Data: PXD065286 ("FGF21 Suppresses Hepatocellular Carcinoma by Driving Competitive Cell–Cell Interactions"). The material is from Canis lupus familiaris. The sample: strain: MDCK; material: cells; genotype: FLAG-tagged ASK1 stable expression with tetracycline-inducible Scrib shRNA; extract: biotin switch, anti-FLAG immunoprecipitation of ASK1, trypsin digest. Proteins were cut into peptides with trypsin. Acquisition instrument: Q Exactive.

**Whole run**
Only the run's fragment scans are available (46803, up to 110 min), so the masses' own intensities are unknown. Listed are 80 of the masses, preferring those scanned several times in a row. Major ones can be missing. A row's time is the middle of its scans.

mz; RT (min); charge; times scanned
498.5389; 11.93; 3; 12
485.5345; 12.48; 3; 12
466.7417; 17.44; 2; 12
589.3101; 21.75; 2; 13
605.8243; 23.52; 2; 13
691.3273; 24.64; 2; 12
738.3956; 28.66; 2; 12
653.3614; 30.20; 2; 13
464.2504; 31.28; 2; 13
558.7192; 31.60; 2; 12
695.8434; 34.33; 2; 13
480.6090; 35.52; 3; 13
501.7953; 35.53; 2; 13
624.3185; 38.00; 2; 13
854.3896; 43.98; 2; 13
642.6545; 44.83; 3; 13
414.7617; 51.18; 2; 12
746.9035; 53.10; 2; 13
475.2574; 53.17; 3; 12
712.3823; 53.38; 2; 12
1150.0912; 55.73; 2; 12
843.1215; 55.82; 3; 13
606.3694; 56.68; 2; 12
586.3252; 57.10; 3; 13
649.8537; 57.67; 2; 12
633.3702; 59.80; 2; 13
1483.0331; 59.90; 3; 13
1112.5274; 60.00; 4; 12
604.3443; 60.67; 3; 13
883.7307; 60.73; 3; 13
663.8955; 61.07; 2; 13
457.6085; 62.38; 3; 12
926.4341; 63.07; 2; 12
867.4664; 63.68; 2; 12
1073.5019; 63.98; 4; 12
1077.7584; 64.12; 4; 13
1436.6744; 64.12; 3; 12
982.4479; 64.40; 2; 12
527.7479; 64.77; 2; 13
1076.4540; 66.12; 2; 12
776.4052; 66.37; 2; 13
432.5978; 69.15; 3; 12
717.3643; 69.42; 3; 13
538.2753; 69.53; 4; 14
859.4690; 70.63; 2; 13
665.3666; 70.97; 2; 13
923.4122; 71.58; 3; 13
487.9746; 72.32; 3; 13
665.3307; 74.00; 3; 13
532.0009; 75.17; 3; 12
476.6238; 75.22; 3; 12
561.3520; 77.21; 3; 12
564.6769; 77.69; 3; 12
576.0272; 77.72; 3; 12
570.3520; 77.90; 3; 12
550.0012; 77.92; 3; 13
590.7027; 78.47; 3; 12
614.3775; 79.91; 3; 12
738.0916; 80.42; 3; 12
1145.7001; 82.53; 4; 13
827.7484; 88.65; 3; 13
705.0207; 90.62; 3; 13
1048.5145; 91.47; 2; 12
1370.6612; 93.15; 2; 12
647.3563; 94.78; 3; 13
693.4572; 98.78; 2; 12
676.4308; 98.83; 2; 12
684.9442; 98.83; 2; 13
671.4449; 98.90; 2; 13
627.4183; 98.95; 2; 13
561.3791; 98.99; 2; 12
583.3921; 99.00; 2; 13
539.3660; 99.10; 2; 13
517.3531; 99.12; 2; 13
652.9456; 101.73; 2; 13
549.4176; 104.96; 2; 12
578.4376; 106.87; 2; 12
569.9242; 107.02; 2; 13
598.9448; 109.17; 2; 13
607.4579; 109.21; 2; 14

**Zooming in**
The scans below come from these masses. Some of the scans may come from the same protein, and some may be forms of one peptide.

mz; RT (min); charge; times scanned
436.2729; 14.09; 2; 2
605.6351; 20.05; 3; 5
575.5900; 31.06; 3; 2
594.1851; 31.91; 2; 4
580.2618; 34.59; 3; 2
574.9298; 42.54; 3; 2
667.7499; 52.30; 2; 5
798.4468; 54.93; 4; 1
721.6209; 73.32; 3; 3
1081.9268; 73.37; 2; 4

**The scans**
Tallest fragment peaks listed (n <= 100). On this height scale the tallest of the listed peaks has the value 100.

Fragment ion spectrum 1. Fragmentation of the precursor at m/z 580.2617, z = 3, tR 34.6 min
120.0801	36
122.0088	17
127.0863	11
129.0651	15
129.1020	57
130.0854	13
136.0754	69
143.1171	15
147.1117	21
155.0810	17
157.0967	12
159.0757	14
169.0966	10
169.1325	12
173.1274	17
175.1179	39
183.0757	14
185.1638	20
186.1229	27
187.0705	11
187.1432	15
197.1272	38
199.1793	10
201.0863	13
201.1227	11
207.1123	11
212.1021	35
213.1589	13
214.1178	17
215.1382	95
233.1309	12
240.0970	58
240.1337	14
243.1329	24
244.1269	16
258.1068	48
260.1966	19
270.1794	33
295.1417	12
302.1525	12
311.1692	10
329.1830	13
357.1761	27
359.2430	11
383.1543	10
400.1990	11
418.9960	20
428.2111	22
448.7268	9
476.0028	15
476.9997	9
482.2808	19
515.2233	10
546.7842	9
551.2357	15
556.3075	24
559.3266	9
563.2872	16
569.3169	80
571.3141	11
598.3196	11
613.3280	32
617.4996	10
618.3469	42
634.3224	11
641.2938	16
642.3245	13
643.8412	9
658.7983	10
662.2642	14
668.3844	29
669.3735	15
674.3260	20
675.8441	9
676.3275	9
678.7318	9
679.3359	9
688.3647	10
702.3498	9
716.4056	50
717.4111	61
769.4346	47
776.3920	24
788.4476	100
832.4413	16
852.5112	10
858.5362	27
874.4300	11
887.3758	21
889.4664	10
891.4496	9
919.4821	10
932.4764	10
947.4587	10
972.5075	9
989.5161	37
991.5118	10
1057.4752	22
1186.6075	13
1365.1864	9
Peptide call: no peptide assigned

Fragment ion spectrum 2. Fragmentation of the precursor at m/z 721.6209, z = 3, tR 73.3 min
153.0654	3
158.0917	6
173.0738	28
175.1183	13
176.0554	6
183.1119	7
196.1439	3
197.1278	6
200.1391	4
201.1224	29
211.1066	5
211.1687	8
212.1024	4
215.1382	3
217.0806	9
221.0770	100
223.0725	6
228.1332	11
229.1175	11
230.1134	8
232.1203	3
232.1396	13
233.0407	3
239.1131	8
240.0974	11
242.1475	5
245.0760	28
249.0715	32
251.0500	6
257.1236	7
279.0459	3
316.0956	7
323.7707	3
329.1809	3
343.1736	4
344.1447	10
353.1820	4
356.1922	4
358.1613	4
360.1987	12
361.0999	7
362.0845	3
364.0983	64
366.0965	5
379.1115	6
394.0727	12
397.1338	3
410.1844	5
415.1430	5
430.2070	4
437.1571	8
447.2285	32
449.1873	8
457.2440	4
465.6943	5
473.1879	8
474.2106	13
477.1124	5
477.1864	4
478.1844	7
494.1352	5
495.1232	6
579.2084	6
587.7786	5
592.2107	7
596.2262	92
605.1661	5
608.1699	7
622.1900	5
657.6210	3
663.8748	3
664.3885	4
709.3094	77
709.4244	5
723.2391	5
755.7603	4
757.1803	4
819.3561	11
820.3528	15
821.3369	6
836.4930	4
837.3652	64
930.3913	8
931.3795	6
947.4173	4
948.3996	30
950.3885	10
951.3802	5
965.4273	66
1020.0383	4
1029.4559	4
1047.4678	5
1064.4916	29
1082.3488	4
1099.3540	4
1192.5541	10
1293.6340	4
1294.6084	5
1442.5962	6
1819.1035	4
Peptide call: C[+45.9877]VDIDEC[+45.9877]TQVQQLC[+45.9877]SQGR
Confidence: 90%
Peak annotations:
y1-NH3	158.0917
y1	175.1183
internal QV-CO	200.1391
internal DI-CO	201.1224
internal TQ-H2O	212.1024
internal DE-CO	217.0806
a2	221.0770
internal QV	228.1332
internal DI	229.1175
internal TQ	230.1134
y2	232.1396
internal C[+45.9877]T-H2O	233.0407
internal QL	242.1475
internal DE	245.0760
b2	249.0715
internal C[+45.9877]T	251.0500
internal QQ	257.1236
internal EC[+45.9877]	279.0459
internal TQV	329.1809
y3-NH3	343.1736
internal DID	344.1447
internal QVQ	356.1922
internal IDE	358.1613
y3	360.1987
internal C[+45.9877]TQ-H2O	361.0999
b3	364.0983
internal C[+45.9877]TQ	379.1115
internal DEC[+45.9877]	394.0727
y7-H2O²⁺	410.1844
y4-NH3	430.2070
y4	447.2285
a4	449.1873
internal DIDE	473.1879
y8-H2O²⁺	474.2106
b4	477.1864
internal DEC[+45.9877]T	495.1232
y10-H2O²⁺	587.7786
b5	592.2107
y5	596.2262
y6	709.3094
y7-H2O	819.3561
y7	837.3652
y8-H2O	947.4173
y8-NH3	948.3996
y8	965.4273
y9-NH3	1047.4678
y9	1064.4916
b9	1099.3540
y10	1192.5541
y12	1442.5962

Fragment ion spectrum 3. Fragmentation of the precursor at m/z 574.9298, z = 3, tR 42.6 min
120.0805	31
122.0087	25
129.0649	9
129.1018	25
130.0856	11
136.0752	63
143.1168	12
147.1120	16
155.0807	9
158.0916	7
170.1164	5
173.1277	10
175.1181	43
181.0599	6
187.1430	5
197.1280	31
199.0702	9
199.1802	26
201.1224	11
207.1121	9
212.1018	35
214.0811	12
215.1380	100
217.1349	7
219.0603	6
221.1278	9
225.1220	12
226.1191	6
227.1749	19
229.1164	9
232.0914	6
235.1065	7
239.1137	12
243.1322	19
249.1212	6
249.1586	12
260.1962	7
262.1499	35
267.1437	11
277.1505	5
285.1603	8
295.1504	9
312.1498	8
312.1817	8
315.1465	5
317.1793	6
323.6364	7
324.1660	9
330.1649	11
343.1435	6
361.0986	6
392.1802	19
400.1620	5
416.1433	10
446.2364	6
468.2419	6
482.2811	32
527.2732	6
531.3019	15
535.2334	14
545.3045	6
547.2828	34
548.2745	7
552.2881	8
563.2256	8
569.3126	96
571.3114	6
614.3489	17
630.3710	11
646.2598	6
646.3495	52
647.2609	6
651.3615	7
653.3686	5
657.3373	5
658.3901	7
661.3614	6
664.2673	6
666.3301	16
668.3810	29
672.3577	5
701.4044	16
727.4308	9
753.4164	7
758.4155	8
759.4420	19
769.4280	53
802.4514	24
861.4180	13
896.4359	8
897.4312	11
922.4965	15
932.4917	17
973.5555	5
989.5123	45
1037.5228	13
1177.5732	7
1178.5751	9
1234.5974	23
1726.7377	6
Peptide call: none found

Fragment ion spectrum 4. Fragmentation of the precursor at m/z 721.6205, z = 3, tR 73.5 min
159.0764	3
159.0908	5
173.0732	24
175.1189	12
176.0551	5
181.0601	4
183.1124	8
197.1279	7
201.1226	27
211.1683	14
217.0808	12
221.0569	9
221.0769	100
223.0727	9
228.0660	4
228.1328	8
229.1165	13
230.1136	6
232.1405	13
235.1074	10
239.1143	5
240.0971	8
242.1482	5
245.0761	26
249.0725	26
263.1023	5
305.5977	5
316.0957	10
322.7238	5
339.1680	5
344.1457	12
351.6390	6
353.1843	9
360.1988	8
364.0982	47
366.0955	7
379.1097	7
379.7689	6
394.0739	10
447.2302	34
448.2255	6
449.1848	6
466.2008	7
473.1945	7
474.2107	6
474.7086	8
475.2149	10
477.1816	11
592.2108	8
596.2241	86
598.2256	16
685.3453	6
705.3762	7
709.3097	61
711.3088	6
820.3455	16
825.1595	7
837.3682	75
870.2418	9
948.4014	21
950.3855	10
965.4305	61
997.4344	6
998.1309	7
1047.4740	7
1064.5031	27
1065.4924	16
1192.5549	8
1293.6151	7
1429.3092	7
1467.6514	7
The same precursor as scan 2 and at about the same time. Shared peaks include scan 2's y3, y4, y5, y6, y7, y8, y9 and y10.
Peptide call: C[+45.9877]VDIDEC[+45.9877]TQVQQLC[+45.9877]SQGR
Confidence: 90%
Peak annotations:
y1	175.1189
internal DI-CO	201.1226
internal DE-CO	217.0808
a2	221.0769
internal QV	228.1328
internal DI	229.1165
internal TQ	230.1136
y2	232.1405
internal QL	242.1482
internal DE	245.0761
b2	249.0725
internal DID	344.1457
y3	360.1988
b3	364.0982
internal C[+45.9877]TQ	379.1097
internal DEC[+45.9877]	394.0739
y4	447.2302
a4	449.1848
y8-H2O²⁺	474.2107
y8-NH3²⁺	474.7086
b4	477.1816
b5	592.2108
y5	596.2241
y6	709.3097
y7-NH3	820.3455
y7	837.3682
b7	870.2418
y8-NH3	948.4014
y8	965.4305
y9-NH3	1047.4740
y9	1064.5031
y10	1192.5549
y11	1293.6151

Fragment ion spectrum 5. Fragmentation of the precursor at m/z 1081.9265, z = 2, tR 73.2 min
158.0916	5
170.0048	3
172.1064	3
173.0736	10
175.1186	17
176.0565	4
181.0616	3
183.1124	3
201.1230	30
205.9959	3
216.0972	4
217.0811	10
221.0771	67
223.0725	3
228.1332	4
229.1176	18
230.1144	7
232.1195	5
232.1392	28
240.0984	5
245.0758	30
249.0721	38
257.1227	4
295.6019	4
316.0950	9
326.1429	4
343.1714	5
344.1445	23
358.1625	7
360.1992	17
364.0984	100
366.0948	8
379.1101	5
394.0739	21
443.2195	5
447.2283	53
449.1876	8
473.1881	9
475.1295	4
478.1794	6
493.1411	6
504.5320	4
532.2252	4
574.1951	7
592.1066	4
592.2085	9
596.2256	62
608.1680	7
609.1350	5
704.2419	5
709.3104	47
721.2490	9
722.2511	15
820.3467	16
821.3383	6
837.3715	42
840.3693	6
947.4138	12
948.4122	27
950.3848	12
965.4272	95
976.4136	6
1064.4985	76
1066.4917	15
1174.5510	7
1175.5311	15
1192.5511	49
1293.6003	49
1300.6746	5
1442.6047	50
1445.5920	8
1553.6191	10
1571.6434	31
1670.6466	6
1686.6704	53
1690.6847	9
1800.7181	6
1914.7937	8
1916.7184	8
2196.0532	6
Same neutral mass as scan 4, in a different charge state and at about the same time. The peaks in common include scan 4's y4, y5, y6, y7, y8, y9, y10 and y11.
Peptide call: C[+45.9877]VDIDEC[+45.9877]TQVQQLC[+45.9877]SQGR
Confidence: 90%
Peak annotations:
y1-NH3	158.0916
y1	175.1186
internal DI-CO	201.1230
internal SQ	216.0972
internal DE-CO	217.0811
a2	221.0771
internal QV	228.1332
internal DI	229.1176
internal TQ	230.1144
y2	232.1392
internal DE	245.0758
b2	249.0721
internal QQ	257.1227
y3-NH3	343.1714
internal DID	344.1445
internal IDE	358.1625
y3	360.1992
b3	364.0984
internal C[+45.9877]TQ	379.1101
internal DEC[+45.9877]	394.0739
y4	447.2283
internal DIDE	473.1881
internal C[+45.9877]TQV	478.1794
b5-H2O	574.1951
b5	592.2085
y5	596.2256
y6	709.3104
b6	721.2490
y7-NH3	820.3467
y7	837.3715
y8-H2O	947.4138
y8-NH3	948.4122
y8	965.4272
y9	1064.4985
y10-H2O	1174.5510
y10-NH3	1175.5311
y10	1192.5511
y11	1293.6003
y12	1442.6047
y13-H2O	1553.6191
y13	1571.6434
y14	1686.6704
y16	1914.7937

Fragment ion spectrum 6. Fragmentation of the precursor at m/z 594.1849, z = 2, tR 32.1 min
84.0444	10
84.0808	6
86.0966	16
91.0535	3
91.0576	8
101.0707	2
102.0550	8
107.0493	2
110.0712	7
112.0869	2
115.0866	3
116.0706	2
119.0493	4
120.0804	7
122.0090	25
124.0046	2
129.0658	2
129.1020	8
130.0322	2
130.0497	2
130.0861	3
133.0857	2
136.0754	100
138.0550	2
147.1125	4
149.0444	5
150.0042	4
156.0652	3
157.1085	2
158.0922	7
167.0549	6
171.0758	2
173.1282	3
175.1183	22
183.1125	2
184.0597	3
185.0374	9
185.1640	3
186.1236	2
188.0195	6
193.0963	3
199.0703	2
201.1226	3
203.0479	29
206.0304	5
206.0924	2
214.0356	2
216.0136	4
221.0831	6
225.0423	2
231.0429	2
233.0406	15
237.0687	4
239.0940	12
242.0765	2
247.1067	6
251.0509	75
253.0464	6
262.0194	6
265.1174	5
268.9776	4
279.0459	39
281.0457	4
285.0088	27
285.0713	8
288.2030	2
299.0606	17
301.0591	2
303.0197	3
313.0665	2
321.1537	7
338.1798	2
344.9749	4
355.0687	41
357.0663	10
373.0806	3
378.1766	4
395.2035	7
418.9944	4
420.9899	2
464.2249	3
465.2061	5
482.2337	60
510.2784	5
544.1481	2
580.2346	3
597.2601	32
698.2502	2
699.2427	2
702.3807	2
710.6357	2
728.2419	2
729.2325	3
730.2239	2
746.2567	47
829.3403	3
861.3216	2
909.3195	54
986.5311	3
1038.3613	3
Peptide call: C[+45.9877]EYC[+45.9877]DSGYR
Confidence: 90%
Peak annotations:
imm(E-H2O)	84.0444
imm(E)	102.0550
imm(R-NH3)	112.0869
a1	122.0090
imm(Y)	136.0754
y1-H2O	157.1085
y1-NH3	158.0922
y1	175.1183
a2	251.0509
b2	279.0459
internal YC[+45.9877]-CO	285.0713
internal YC[+45.9877]	313.0665
y2-NH3	321.1537
y2	338.1798
y3-NH3	378.1766
y3	395.2035
y4-H2O	464.2249
y4-NH3	465.2061
y4	482.2337
y5-NH3	580.2346
y5	597.2601
y6-H2O	728.2419
y6-NH3	729.2325
y6	746.2567
y7	909.3195
y8	1038.3613

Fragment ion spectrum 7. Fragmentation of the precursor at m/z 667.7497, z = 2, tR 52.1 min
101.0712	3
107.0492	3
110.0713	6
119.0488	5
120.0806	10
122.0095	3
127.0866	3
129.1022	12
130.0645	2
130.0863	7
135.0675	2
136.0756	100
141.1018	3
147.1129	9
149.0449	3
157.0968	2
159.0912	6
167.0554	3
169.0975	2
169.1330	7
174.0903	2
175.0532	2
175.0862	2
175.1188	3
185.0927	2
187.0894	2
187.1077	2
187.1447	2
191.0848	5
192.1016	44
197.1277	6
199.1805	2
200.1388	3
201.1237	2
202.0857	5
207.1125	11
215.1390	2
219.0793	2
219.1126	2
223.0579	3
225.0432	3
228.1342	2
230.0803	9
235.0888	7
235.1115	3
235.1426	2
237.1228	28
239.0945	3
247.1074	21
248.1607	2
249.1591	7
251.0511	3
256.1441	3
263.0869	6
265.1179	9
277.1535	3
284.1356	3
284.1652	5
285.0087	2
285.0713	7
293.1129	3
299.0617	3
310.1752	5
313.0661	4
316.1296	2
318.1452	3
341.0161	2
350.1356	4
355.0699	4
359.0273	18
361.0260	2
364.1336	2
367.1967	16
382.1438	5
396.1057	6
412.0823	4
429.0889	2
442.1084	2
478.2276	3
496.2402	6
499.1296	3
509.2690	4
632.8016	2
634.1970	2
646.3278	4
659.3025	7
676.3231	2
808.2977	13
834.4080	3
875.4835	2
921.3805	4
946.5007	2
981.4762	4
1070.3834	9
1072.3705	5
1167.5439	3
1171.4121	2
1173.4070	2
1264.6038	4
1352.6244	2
Peptide call: YTC[+45.9877]IC[+45.9877]YEGYK
Confidence: 90%
Peak annotations:
y1-H2O	129.1022
y1-NH3	130.0863
imm(Y)	136.0756
y1	147.1129
internal TC[+45.9877]-CO	223.0579
a2	237.1228
b2-H2O	247.1074
internal TC[+45.9877]	251.0511
internal C[+45.9877]I	263.0869
b2	265.1179
internal C[+45.9877]Y-CO	285.0713
internal YE	293.1129
y2	310.1752
internal C[+45.9877]Y	313.0661
internal YEG	350.1356
internal TC[+45.9877]I	364.1336
y3	367.1967
b3-H2O	396.1057
internal C[+45.9877]IC[+45.9877]	412.0823
internal C[+45.9877]YE	442.1084
y4-H2O	478.2276
y4	496.2402
internal C[+45.9877]YEG	499.1296
y5	659.3025
y6	808.2977
y7	921.3805
y8	1070.3834

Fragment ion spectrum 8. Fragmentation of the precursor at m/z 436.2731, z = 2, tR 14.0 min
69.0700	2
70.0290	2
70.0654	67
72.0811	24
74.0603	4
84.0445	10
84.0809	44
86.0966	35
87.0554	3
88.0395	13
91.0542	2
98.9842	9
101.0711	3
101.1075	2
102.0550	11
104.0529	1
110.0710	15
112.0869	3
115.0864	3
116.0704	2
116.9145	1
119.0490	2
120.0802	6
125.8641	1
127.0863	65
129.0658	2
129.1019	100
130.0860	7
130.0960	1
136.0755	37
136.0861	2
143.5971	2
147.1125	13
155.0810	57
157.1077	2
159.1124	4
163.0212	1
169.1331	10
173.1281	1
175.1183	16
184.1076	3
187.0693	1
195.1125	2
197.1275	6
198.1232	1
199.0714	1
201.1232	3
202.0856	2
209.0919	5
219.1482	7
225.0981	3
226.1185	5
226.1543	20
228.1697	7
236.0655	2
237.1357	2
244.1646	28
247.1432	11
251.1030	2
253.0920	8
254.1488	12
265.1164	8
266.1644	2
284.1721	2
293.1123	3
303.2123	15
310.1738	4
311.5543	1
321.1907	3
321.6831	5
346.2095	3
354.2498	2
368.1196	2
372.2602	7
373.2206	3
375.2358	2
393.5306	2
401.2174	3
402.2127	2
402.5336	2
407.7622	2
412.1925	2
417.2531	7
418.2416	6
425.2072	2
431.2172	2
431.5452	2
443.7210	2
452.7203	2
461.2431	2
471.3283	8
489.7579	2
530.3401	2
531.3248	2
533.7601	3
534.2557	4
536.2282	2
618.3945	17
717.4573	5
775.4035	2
Peptide call: GPVFVKPK
Confidence: 99%
Peak annotations:
imm(P)	70.0654
imm(V)	72.0811
imm(K-NH3)	84.0809
imm(K)	101.1075
imm(F)	120.0802
a2	127.0863
y1-H2O	129.1019
y1-NH3	130.0860
y1	147.1125
b2	155.0810
a3	226.1543
y2	244.1646
b3	254.1488
internal VFV	346.2095
y3-H2O	354.2498
y3	372.2602
a4	373.2206
internal FVK	375.2358
b4	401.2174
y7²⁺	407.7622
y4	471.3283
y5	618.3945
y6	717.4573

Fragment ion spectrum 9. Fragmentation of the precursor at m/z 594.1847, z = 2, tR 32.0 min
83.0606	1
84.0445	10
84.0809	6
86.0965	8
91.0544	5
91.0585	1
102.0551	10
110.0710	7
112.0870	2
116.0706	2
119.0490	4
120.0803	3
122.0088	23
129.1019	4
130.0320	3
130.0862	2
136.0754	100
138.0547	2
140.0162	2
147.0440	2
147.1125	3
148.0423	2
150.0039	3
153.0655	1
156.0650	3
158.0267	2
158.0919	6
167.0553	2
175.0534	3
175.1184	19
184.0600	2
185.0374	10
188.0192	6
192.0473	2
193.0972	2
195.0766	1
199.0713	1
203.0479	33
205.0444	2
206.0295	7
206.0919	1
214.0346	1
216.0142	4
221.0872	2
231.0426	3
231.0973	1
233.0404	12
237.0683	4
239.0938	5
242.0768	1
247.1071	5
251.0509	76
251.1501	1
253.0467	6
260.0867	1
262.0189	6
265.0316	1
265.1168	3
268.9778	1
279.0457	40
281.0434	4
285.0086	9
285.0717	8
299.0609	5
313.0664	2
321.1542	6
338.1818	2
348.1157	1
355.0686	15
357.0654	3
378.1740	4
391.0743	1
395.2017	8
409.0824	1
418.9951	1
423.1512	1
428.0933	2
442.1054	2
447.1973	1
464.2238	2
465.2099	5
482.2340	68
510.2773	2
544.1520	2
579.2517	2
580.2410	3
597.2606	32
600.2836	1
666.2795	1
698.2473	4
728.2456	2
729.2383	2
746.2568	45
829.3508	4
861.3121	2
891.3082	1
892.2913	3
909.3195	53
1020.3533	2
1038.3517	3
Same precursor as scan 6 and at about the same time. Recurring here: scan 6's b2, y1, y2, y3, y4, y5, y6 and y7.
Peptide call: C[+45.9877]EYC[+45.9877]DSGYR
Confidence: 90%
Peak annotations:
imm(E-H2O)	84.0445
imm(E)	102.0551
imm(R-NH3)	112.0870
a1	122.0088
imm(Y)	136.0754
y1-NH3	158.0919
y1	175.1184
internal DSG-H2O	242.0768
a2	251.0509
internal DSG	260.0867
internal C[+45.9877]D	265.0316
b2	279.0457
internal YC[+45.9877]-CO	285.0717
internal YC[+45.9877]	313.0664
y2-NH3	321.1542
y2	338.1818
y3-NH3	378.1740
y3	395.2017
internal C[+45.9877]DSG	409.0824
internal DSGY	423.1512
internal YC[+45.9877]D	428.0933
b3	442.1054
y4-H2O	464.2238
y4-NH3	465.2099
y4	482.2340
y5-H2O	579.2517
y5	597.2606
y6-H2O	728.2456
y6	746.2568
y7-H2O	891.3082
y7-NH3	892.2913
y7	909.3195
y8-H2O	1020.3533

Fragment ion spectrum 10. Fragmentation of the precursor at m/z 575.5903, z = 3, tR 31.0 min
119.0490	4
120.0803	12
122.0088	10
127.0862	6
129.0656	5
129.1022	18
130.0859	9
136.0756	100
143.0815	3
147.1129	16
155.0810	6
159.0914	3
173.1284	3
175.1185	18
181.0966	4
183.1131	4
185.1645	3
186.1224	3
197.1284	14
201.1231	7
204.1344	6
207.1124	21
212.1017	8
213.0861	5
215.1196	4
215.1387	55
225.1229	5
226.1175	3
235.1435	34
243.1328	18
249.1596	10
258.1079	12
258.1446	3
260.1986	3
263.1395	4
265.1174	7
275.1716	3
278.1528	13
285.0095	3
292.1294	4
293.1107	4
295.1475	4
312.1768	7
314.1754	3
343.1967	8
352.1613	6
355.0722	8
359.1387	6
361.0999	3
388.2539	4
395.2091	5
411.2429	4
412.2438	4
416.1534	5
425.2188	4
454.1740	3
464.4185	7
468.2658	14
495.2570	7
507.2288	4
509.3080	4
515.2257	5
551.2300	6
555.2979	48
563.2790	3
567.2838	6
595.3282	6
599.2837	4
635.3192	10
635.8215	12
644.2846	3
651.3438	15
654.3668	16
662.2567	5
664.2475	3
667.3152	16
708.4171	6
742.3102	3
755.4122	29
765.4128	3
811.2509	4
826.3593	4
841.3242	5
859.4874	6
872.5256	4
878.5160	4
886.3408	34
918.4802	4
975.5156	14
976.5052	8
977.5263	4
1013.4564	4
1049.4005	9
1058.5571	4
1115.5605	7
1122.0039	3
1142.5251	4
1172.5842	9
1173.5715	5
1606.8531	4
Peptide call: EIC[+45.9877]PGGM[+15.9949]GYTVSGVHR
Confidence: 90%
Peak annotations:
imm(Y)	136.0756
y1	175.1185
internal PGG	212.1017
a2	215.1387
b2-H2O	225.1229
b2	243.1328
y5²⁺	278.1528
y2-NH3	295.1475
y2	312.1768
internal VSGV	343.1967
internal PGGM[+15.9949]	359.1387
internal C[+45.9877]PGG	361.0999
y3	411.2429
y4	468.2658
y5	555.2979
y13-CH4SO²⁺	635.3192
y13-CH4SO²⁺ isotope	635.8215
y6	654.3668
y13²⁺	667.3152
y7	755.4122
y8	918.4802
y11-CH4SO	1115.5605
y12-CH4SO	1172.5842

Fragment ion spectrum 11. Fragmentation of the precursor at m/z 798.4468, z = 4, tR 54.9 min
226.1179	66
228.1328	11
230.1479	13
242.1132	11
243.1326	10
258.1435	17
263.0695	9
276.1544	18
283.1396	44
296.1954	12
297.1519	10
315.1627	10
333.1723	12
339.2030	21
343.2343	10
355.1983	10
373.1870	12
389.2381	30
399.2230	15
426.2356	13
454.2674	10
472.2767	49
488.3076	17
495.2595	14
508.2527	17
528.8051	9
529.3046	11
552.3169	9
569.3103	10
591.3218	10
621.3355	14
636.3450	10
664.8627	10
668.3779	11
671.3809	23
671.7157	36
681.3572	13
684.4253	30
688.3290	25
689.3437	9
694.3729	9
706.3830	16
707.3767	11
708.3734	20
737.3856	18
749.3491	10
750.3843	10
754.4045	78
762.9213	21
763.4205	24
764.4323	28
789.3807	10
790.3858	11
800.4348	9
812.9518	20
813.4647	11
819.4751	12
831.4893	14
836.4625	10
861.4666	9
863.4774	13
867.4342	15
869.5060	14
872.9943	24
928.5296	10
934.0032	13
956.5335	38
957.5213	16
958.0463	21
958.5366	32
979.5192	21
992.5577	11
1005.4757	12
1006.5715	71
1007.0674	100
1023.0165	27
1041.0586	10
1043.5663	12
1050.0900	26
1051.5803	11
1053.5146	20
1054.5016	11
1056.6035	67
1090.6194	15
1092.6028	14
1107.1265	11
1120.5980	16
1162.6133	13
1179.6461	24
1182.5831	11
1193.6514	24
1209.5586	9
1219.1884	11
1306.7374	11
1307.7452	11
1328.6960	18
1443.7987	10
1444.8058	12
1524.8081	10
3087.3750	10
Peptide call: TKLEPGQPQLSPGISTIHLHPQFPVVIEK
Confidence: 99%
Peak annotations:
b4-NH3²⁺	228.1328
b2	230.1479
internal SPG	242.1132
y2-H2O	258.1435
y2	276.1544
internal PGQ	283.1396
internal PVV	296.1954
internal PQL	339.2030
b3	343.2343
internal LSPG	355.1983
internal PQF	373.1870
y3	389.2381
b8²⁺	426.2356
b4-H2O	454.2674
b4	472.2767
y4	488.3076
internal PGQPQ	508.2527
y9²⁺	528.8051
y9²⁺ isotope	529.3046
internal PQFPV	569.3103
internal PGQPQL	621.3355
internal PQFPVV	668.3779
y18³⁺	671.3809
y18³⁺ isotope	671.7157
y6	684.4253
b7-NH3	737.3856
b7	754.4045
y7	831.4893
b23³⁺	836.4625
y15²⁺	872.9943
b18-H2O²⁺	934.0032
y17²⁺	958.0463
b9	979.5192
y18²⁺	1006.5715
y18²⁺ isotope	1007.0674
y19²⁺	1050.0900
y9	1056.6035
b10	1092.6028
b11-NH3	1162.6133
b11	1179.6461
y10	1193.6514
y22²⁺	1219.1884
y11	1306.7374
y11 isotope	1307.7452
y12	1443.7987
y12 isotope	1444.8058

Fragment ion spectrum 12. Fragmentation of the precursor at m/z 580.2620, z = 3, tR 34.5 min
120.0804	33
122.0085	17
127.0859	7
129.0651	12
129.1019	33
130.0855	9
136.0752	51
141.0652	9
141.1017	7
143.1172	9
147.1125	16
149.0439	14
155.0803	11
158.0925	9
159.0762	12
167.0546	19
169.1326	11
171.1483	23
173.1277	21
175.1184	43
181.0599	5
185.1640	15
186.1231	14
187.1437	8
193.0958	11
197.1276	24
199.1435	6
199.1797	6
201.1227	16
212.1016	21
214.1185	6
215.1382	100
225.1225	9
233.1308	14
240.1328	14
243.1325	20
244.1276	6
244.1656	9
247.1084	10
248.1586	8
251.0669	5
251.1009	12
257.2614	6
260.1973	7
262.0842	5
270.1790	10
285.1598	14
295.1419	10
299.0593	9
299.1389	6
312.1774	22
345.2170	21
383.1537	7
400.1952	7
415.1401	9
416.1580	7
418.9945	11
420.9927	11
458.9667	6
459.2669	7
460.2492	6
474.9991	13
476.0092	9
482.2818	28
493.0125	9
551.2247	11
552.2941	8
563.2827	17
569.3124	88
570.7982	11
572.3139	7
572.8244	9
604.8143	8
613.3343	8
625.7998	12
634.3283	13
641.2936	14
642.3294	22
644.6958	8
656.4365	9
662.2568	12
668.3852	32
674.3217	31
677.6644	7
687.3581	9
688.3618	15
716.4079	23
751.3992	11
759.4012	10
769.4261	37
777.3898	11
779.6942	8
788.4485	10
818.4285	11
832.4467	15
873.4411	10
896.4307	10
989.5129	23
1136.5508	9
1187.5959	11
Peptide call: no reliable match

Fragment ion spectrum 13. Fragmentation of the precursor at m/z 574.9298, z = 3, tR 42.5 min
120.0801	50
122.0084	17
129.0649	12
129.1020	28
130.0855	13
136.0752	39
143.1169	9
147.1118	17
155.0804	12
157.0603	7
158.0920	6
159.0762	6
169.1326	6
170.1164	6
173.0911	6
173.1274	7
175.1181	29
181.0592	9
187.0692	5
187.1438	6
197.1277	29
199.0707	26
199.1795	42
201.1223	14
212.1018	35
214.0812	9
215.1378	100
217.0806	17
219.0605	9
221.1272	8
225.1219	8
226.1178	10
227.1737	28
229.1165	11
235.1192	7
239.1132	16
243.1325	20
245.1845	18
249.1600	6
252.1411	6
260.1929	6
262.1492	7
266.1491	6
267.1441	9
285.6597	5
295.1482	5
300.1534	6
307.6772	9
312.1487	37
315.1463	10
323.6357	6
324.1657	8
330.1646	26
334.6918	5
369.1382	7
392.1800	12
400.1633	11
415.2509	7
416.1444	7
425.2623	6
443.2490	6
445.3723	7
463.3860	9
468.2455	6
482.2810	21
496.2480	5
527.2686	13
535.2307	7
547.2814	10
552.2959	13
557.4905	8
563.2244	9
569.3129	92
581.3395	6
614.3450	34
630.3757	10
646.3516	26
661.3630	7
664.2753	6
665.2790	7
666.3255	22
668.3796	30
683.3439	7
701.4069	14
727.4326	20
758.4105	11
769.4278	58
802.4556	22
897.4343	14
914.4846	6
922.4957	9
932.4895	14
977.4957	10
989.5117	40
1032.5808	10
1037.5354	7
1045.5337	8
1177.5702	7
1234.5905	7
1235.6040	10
Peptide call: unassigned

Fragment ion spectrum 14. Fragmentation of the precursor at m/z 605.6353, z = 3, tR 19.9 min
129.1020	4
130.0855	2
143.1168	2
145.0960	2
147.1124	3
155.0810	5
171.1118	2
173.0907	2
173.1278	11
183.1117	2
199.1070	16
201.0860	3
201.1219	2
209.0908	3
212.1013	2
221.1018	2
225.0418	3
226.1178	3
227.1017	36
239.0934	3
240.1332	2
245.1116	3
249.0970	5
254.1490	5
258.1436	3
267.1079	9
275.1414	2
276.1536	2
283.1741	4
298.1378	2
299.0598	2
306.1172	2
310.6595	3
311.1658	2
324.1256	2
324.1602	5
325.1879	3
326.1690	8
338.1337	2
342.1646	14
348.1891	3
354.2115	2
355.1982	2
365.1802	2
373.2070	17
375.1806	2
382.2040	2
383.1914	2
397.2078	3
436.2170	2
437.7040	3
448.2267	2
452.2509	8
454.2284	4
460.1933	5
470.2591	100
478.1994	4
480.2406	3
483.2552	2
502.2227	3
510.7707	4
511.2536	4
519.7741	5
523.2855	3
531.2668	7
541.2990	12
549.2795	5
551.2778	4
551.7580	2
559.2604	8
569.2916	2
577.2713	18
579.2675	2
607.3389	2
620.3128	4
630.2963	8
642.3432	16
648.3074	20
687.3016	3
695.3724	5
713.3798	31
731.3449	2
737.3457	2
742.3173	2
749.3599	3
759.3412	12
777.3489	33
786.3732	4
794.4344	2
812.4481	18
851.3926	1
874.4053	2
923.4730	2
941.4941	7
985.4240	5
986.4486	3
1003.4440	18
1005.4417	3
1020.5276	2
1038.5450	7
Peptide call: EHGPGVAEPEVATAPPEK
Confidence: 99%
Peak annotations:
y1-H2O	129.1020
y1-NH3	130.0855
internal VA-CO	143.1168
internal AT-CO	145.0960
y1	147.1124
internal GP	155.0810
internal VA	171.1118
internal AT	173.0907
internal EP-CO	199.1070
internal AE	201.0860
internal EP-H2O	209.0908
internal GPG	212.1013
internal EP	227.1017
b2-H2O	249.0970
internal PGV	254.1490
y2-H2O	258.1436
b2	267.1079
y2	276.1536
internal AEP	298.1378
b3-H2O	306.1172
b3	324.1256
internal PGVA	325.1879
internal PEV	326.1690
y7-H2O²⁺	348.1891
y3-H2O	355.1982
y3	373.2070
internal VAEP	397.2078
b9²⁺	437.7040
y4-H2O	452.2509
internal PGVAE	454.2284
b5-H2O	460.1933
y4	470.2591
b5	478.1994
b10²⁺	502.2227
y10-H2O²⁺	510.7707
y10²⁺	519.7741
y5-H2O	523.2855
y5	541.2990
a6	549.2795
internal PGVAEP	551.2778
b11²⁺	551.7580
b6-H2O	559.2604
internal PEVATA	569.2916
b6	577.2713
a7	620.3128
b7-H2O	630.2963
y6	642.3432
b7	648.3074
y7-H2O	695.3724
y7	713.3798
a8	749.3599
b8-H2O	759.3412
b8	777.3489
y8-H2O	794.4344
y8	812.4481
b9	874.4053
y9-H2O	923.4730
y9	941.4941
b10	1003.4440
y10-H2O	1020.5276
y10	1038.5450

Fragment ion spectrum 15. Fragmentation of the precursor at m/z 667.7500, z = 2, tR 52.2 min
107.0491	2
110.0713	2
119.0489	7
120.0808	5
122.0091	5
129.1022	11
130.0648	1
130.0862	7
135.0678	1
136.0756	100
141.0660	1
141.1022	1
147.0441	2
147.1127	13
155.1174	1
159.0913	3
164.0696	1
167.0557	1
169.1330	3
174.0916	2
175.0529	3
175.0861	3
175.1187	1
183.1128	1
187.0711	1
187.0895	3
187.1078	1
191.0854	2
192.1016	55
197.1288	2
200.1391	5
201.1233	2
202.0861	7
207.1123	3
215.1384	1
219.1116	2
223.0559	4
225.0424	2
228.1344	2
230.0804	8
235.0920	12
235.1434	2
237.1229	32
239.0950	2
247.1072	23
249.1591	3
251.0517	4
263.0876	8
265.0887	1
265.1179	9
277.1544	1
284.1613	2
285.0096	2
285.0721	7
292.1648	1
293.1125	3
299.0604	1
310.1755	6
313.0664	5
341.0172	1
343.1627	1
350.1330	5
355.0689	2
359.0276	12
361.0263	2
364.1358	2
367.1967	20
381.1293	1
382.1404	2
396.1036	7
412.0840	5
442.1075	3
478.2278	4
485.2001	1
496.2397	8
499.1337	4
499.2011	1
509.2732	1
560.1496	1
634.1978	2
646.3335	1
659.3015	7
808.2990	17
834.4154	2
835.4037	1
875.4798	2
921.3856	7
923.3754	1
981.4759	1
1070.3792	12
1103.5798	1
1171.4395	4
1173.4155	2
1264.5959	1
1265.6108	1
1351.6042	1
The same precursor as scan 7 and at about the same time. Recurring here: that scan's y1, y2, y3, y4, y5, y6, y7 and y8.
Peptide call: YTC[+45.9877]IC[+45.9877]YEGYK
Confidence: 90%
Peak annotations:
y1-H2O	129.1022
y1-NH3	130.0862
imm(Y)	136.0756
y1	147.1127
internal EG	187.0711
internal TC[+45.9877]-CO	223.0559
internal C[+45.9877]I-CO	235.0920
a2	237.1229
b2-H2O	247.1072
internal TC[+45.9877]	251.0517
internal C[+45.9877]I	263.0876
b2	265.1179
internal C[+45.9877]Y-CO	285.0721
y2-H2O	292.1648
internal YE	293.1125
y2	310.1755
internal C[+45.9877]Y	313.0664
internal YEG	350.1330
internal TC[+45.9877]I	364.1358
y3	367.1967
b3-H2O	396.1036
internal C[+45.9877]IC[+45.9877]	412.0840
internal C[+45.9877]YE	442.1075
y4-H2O	478.2278
y4	496.2397
internal C[+45.9877]YEG	499.1337
y5	659.3015
y6	808.2990
y7	921.3856
y8	1070.3792

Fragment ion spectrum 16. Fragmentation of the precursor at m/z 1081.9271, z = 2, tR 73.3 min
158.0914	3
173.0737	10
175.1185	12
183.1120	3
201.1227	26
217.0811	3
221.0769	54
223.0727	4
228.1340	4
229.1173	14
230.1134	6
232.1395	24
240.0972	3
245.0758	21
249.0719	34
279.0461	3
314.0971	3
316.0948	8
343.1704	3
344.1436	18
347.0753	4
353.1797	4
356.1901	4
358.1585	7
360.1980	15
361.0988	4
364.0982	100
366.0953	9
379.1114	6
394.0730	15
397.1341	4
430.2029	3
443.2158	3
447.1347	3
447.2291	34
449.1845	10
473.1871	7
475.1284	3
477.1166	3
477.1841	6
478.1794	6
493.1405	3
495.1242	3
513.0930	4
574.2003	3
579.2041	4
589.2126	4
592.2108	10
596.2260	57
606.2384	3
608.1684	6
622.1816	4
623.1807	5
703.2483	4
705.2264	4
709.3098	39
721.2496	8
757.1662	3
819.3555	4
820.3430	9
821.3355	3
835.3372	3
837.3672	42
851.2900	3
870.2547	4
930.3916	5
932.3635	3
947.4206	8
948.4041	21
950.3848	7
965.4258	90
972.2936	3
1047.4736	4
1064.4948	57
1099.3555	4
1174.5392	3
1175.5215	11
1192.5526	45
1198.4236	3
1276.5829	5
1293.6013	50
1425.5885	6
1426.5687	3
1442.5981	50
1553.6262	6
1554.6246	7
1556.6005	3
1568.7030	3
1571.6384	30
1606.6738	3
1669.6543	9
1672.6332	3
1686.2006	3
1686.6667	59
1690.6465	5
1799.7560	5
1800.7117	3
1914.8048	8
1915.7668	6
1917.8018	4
Same neutral mass as scan 4, in a different charge state and at about the same time. The peaks in common include that scan's y4, y5, y6, y7, y8, y9, y10 and y11.
Peptide call: C[+45.9877]VDIDEC[+45.9877]TQVQQLC[+45.9877]SQGR
Confidence: 90%
Peak annotations:
y1-NH3	158.0914
y1	175.1185
internal DI-CO	201.1227
internal DE-CO	217.0811
a2	221.0769
internal QV	228.1340
internal DI	229.1173
internal TQ	230.1134
y2	232.1395
internal DE	245.0758
b2	249.0719
internal EC[+45.9877]	279.0461
y3-NH3	343.1704
internal DID	344.1436
internal QVQ	356.1901
internal IDE	358.1585
y3	360.1980
internal C[+45.9877]TQ-H2O	361.0988
b3	364.0982
internal C[+45.9877]TQ	379.1114
internal DEC[+45.9877]	394.0730
y4-NH3	430.2029
internal VDID	443.2158
y4	447.2291
a4	449.1845
internal DIDE	473.1871
b4	477.1841
internal C[+45.9877]TQV	478.1794
b5-H2O	574.2003
y5-NH3	579.2041
b5	592.2108
y5	596.2260
y6	709.3098
b6	721.2496
y7-H2O	819.3555
y7-NH3	820.3430
y7	837.3672
b7	870.2547
y8-H2O	947.4206
y8-NH3	948.4041
y8	965.4258
y9-NH3	1047.4736
y9	1064.4948
b9	1099.3555
y10-H2O	1174.5392
y10-NH3	1175.5215
y10	1192.5526
b10	1198.4236
y11-NH3	1276.5829
y11	1293.6013
y12	1442.5981
y13-H2O	1553.6262
y13-NH3	1554.6246
y13	1571.6384
y14	1686.6667
y15	1799.7560

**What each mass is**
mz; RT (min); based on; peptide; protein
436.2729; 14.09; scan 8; GPVFVKPK; LTBP1
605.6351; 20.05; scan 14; EHGPGVAEPEVATAPPEK; LTBP1
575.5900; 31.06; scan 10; EIC[+45.9877]PGGM[+15.9949]GYTVSGVHR; LTBP1
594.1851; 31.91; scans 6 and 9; C[+45.9877]EYC[+45.9877]DSGYR; LTBP1
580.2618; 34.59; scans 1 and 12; unknown; -
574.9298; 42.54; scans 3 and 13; unknown; -
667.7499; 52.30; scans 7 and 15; YTC[+45.9877]IC[+45.9877]YEGYK; LTBP1
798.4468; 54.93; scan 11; TKLEPGQPQLSPGISTIHLHPQFPVVIEK; LTBP1
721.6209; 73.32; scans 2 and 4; C[+45.9877]VDIDEC[+45.9877]TQVQQLC[+45.9877]SQGR; LTBP1
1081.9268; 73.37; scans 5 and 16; C[+45.9877]VDIDEC[+45.9877]TQVQQLC[+45.9877]SQGR; LTBP1

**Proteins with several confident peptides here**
- Scans 2, 4, 5, 6, 7, 8, 9, 10, 11, 14, 15 and 16: 7 peptides of Latent-transforming growth factor beta-binding protein 1 (LTBP1, A0A8P0SBA8). These scans cover residues 716-731, 742-749, 778-795, 805-833, 885-894, 902-919 and 970-978 of its 1708 residues.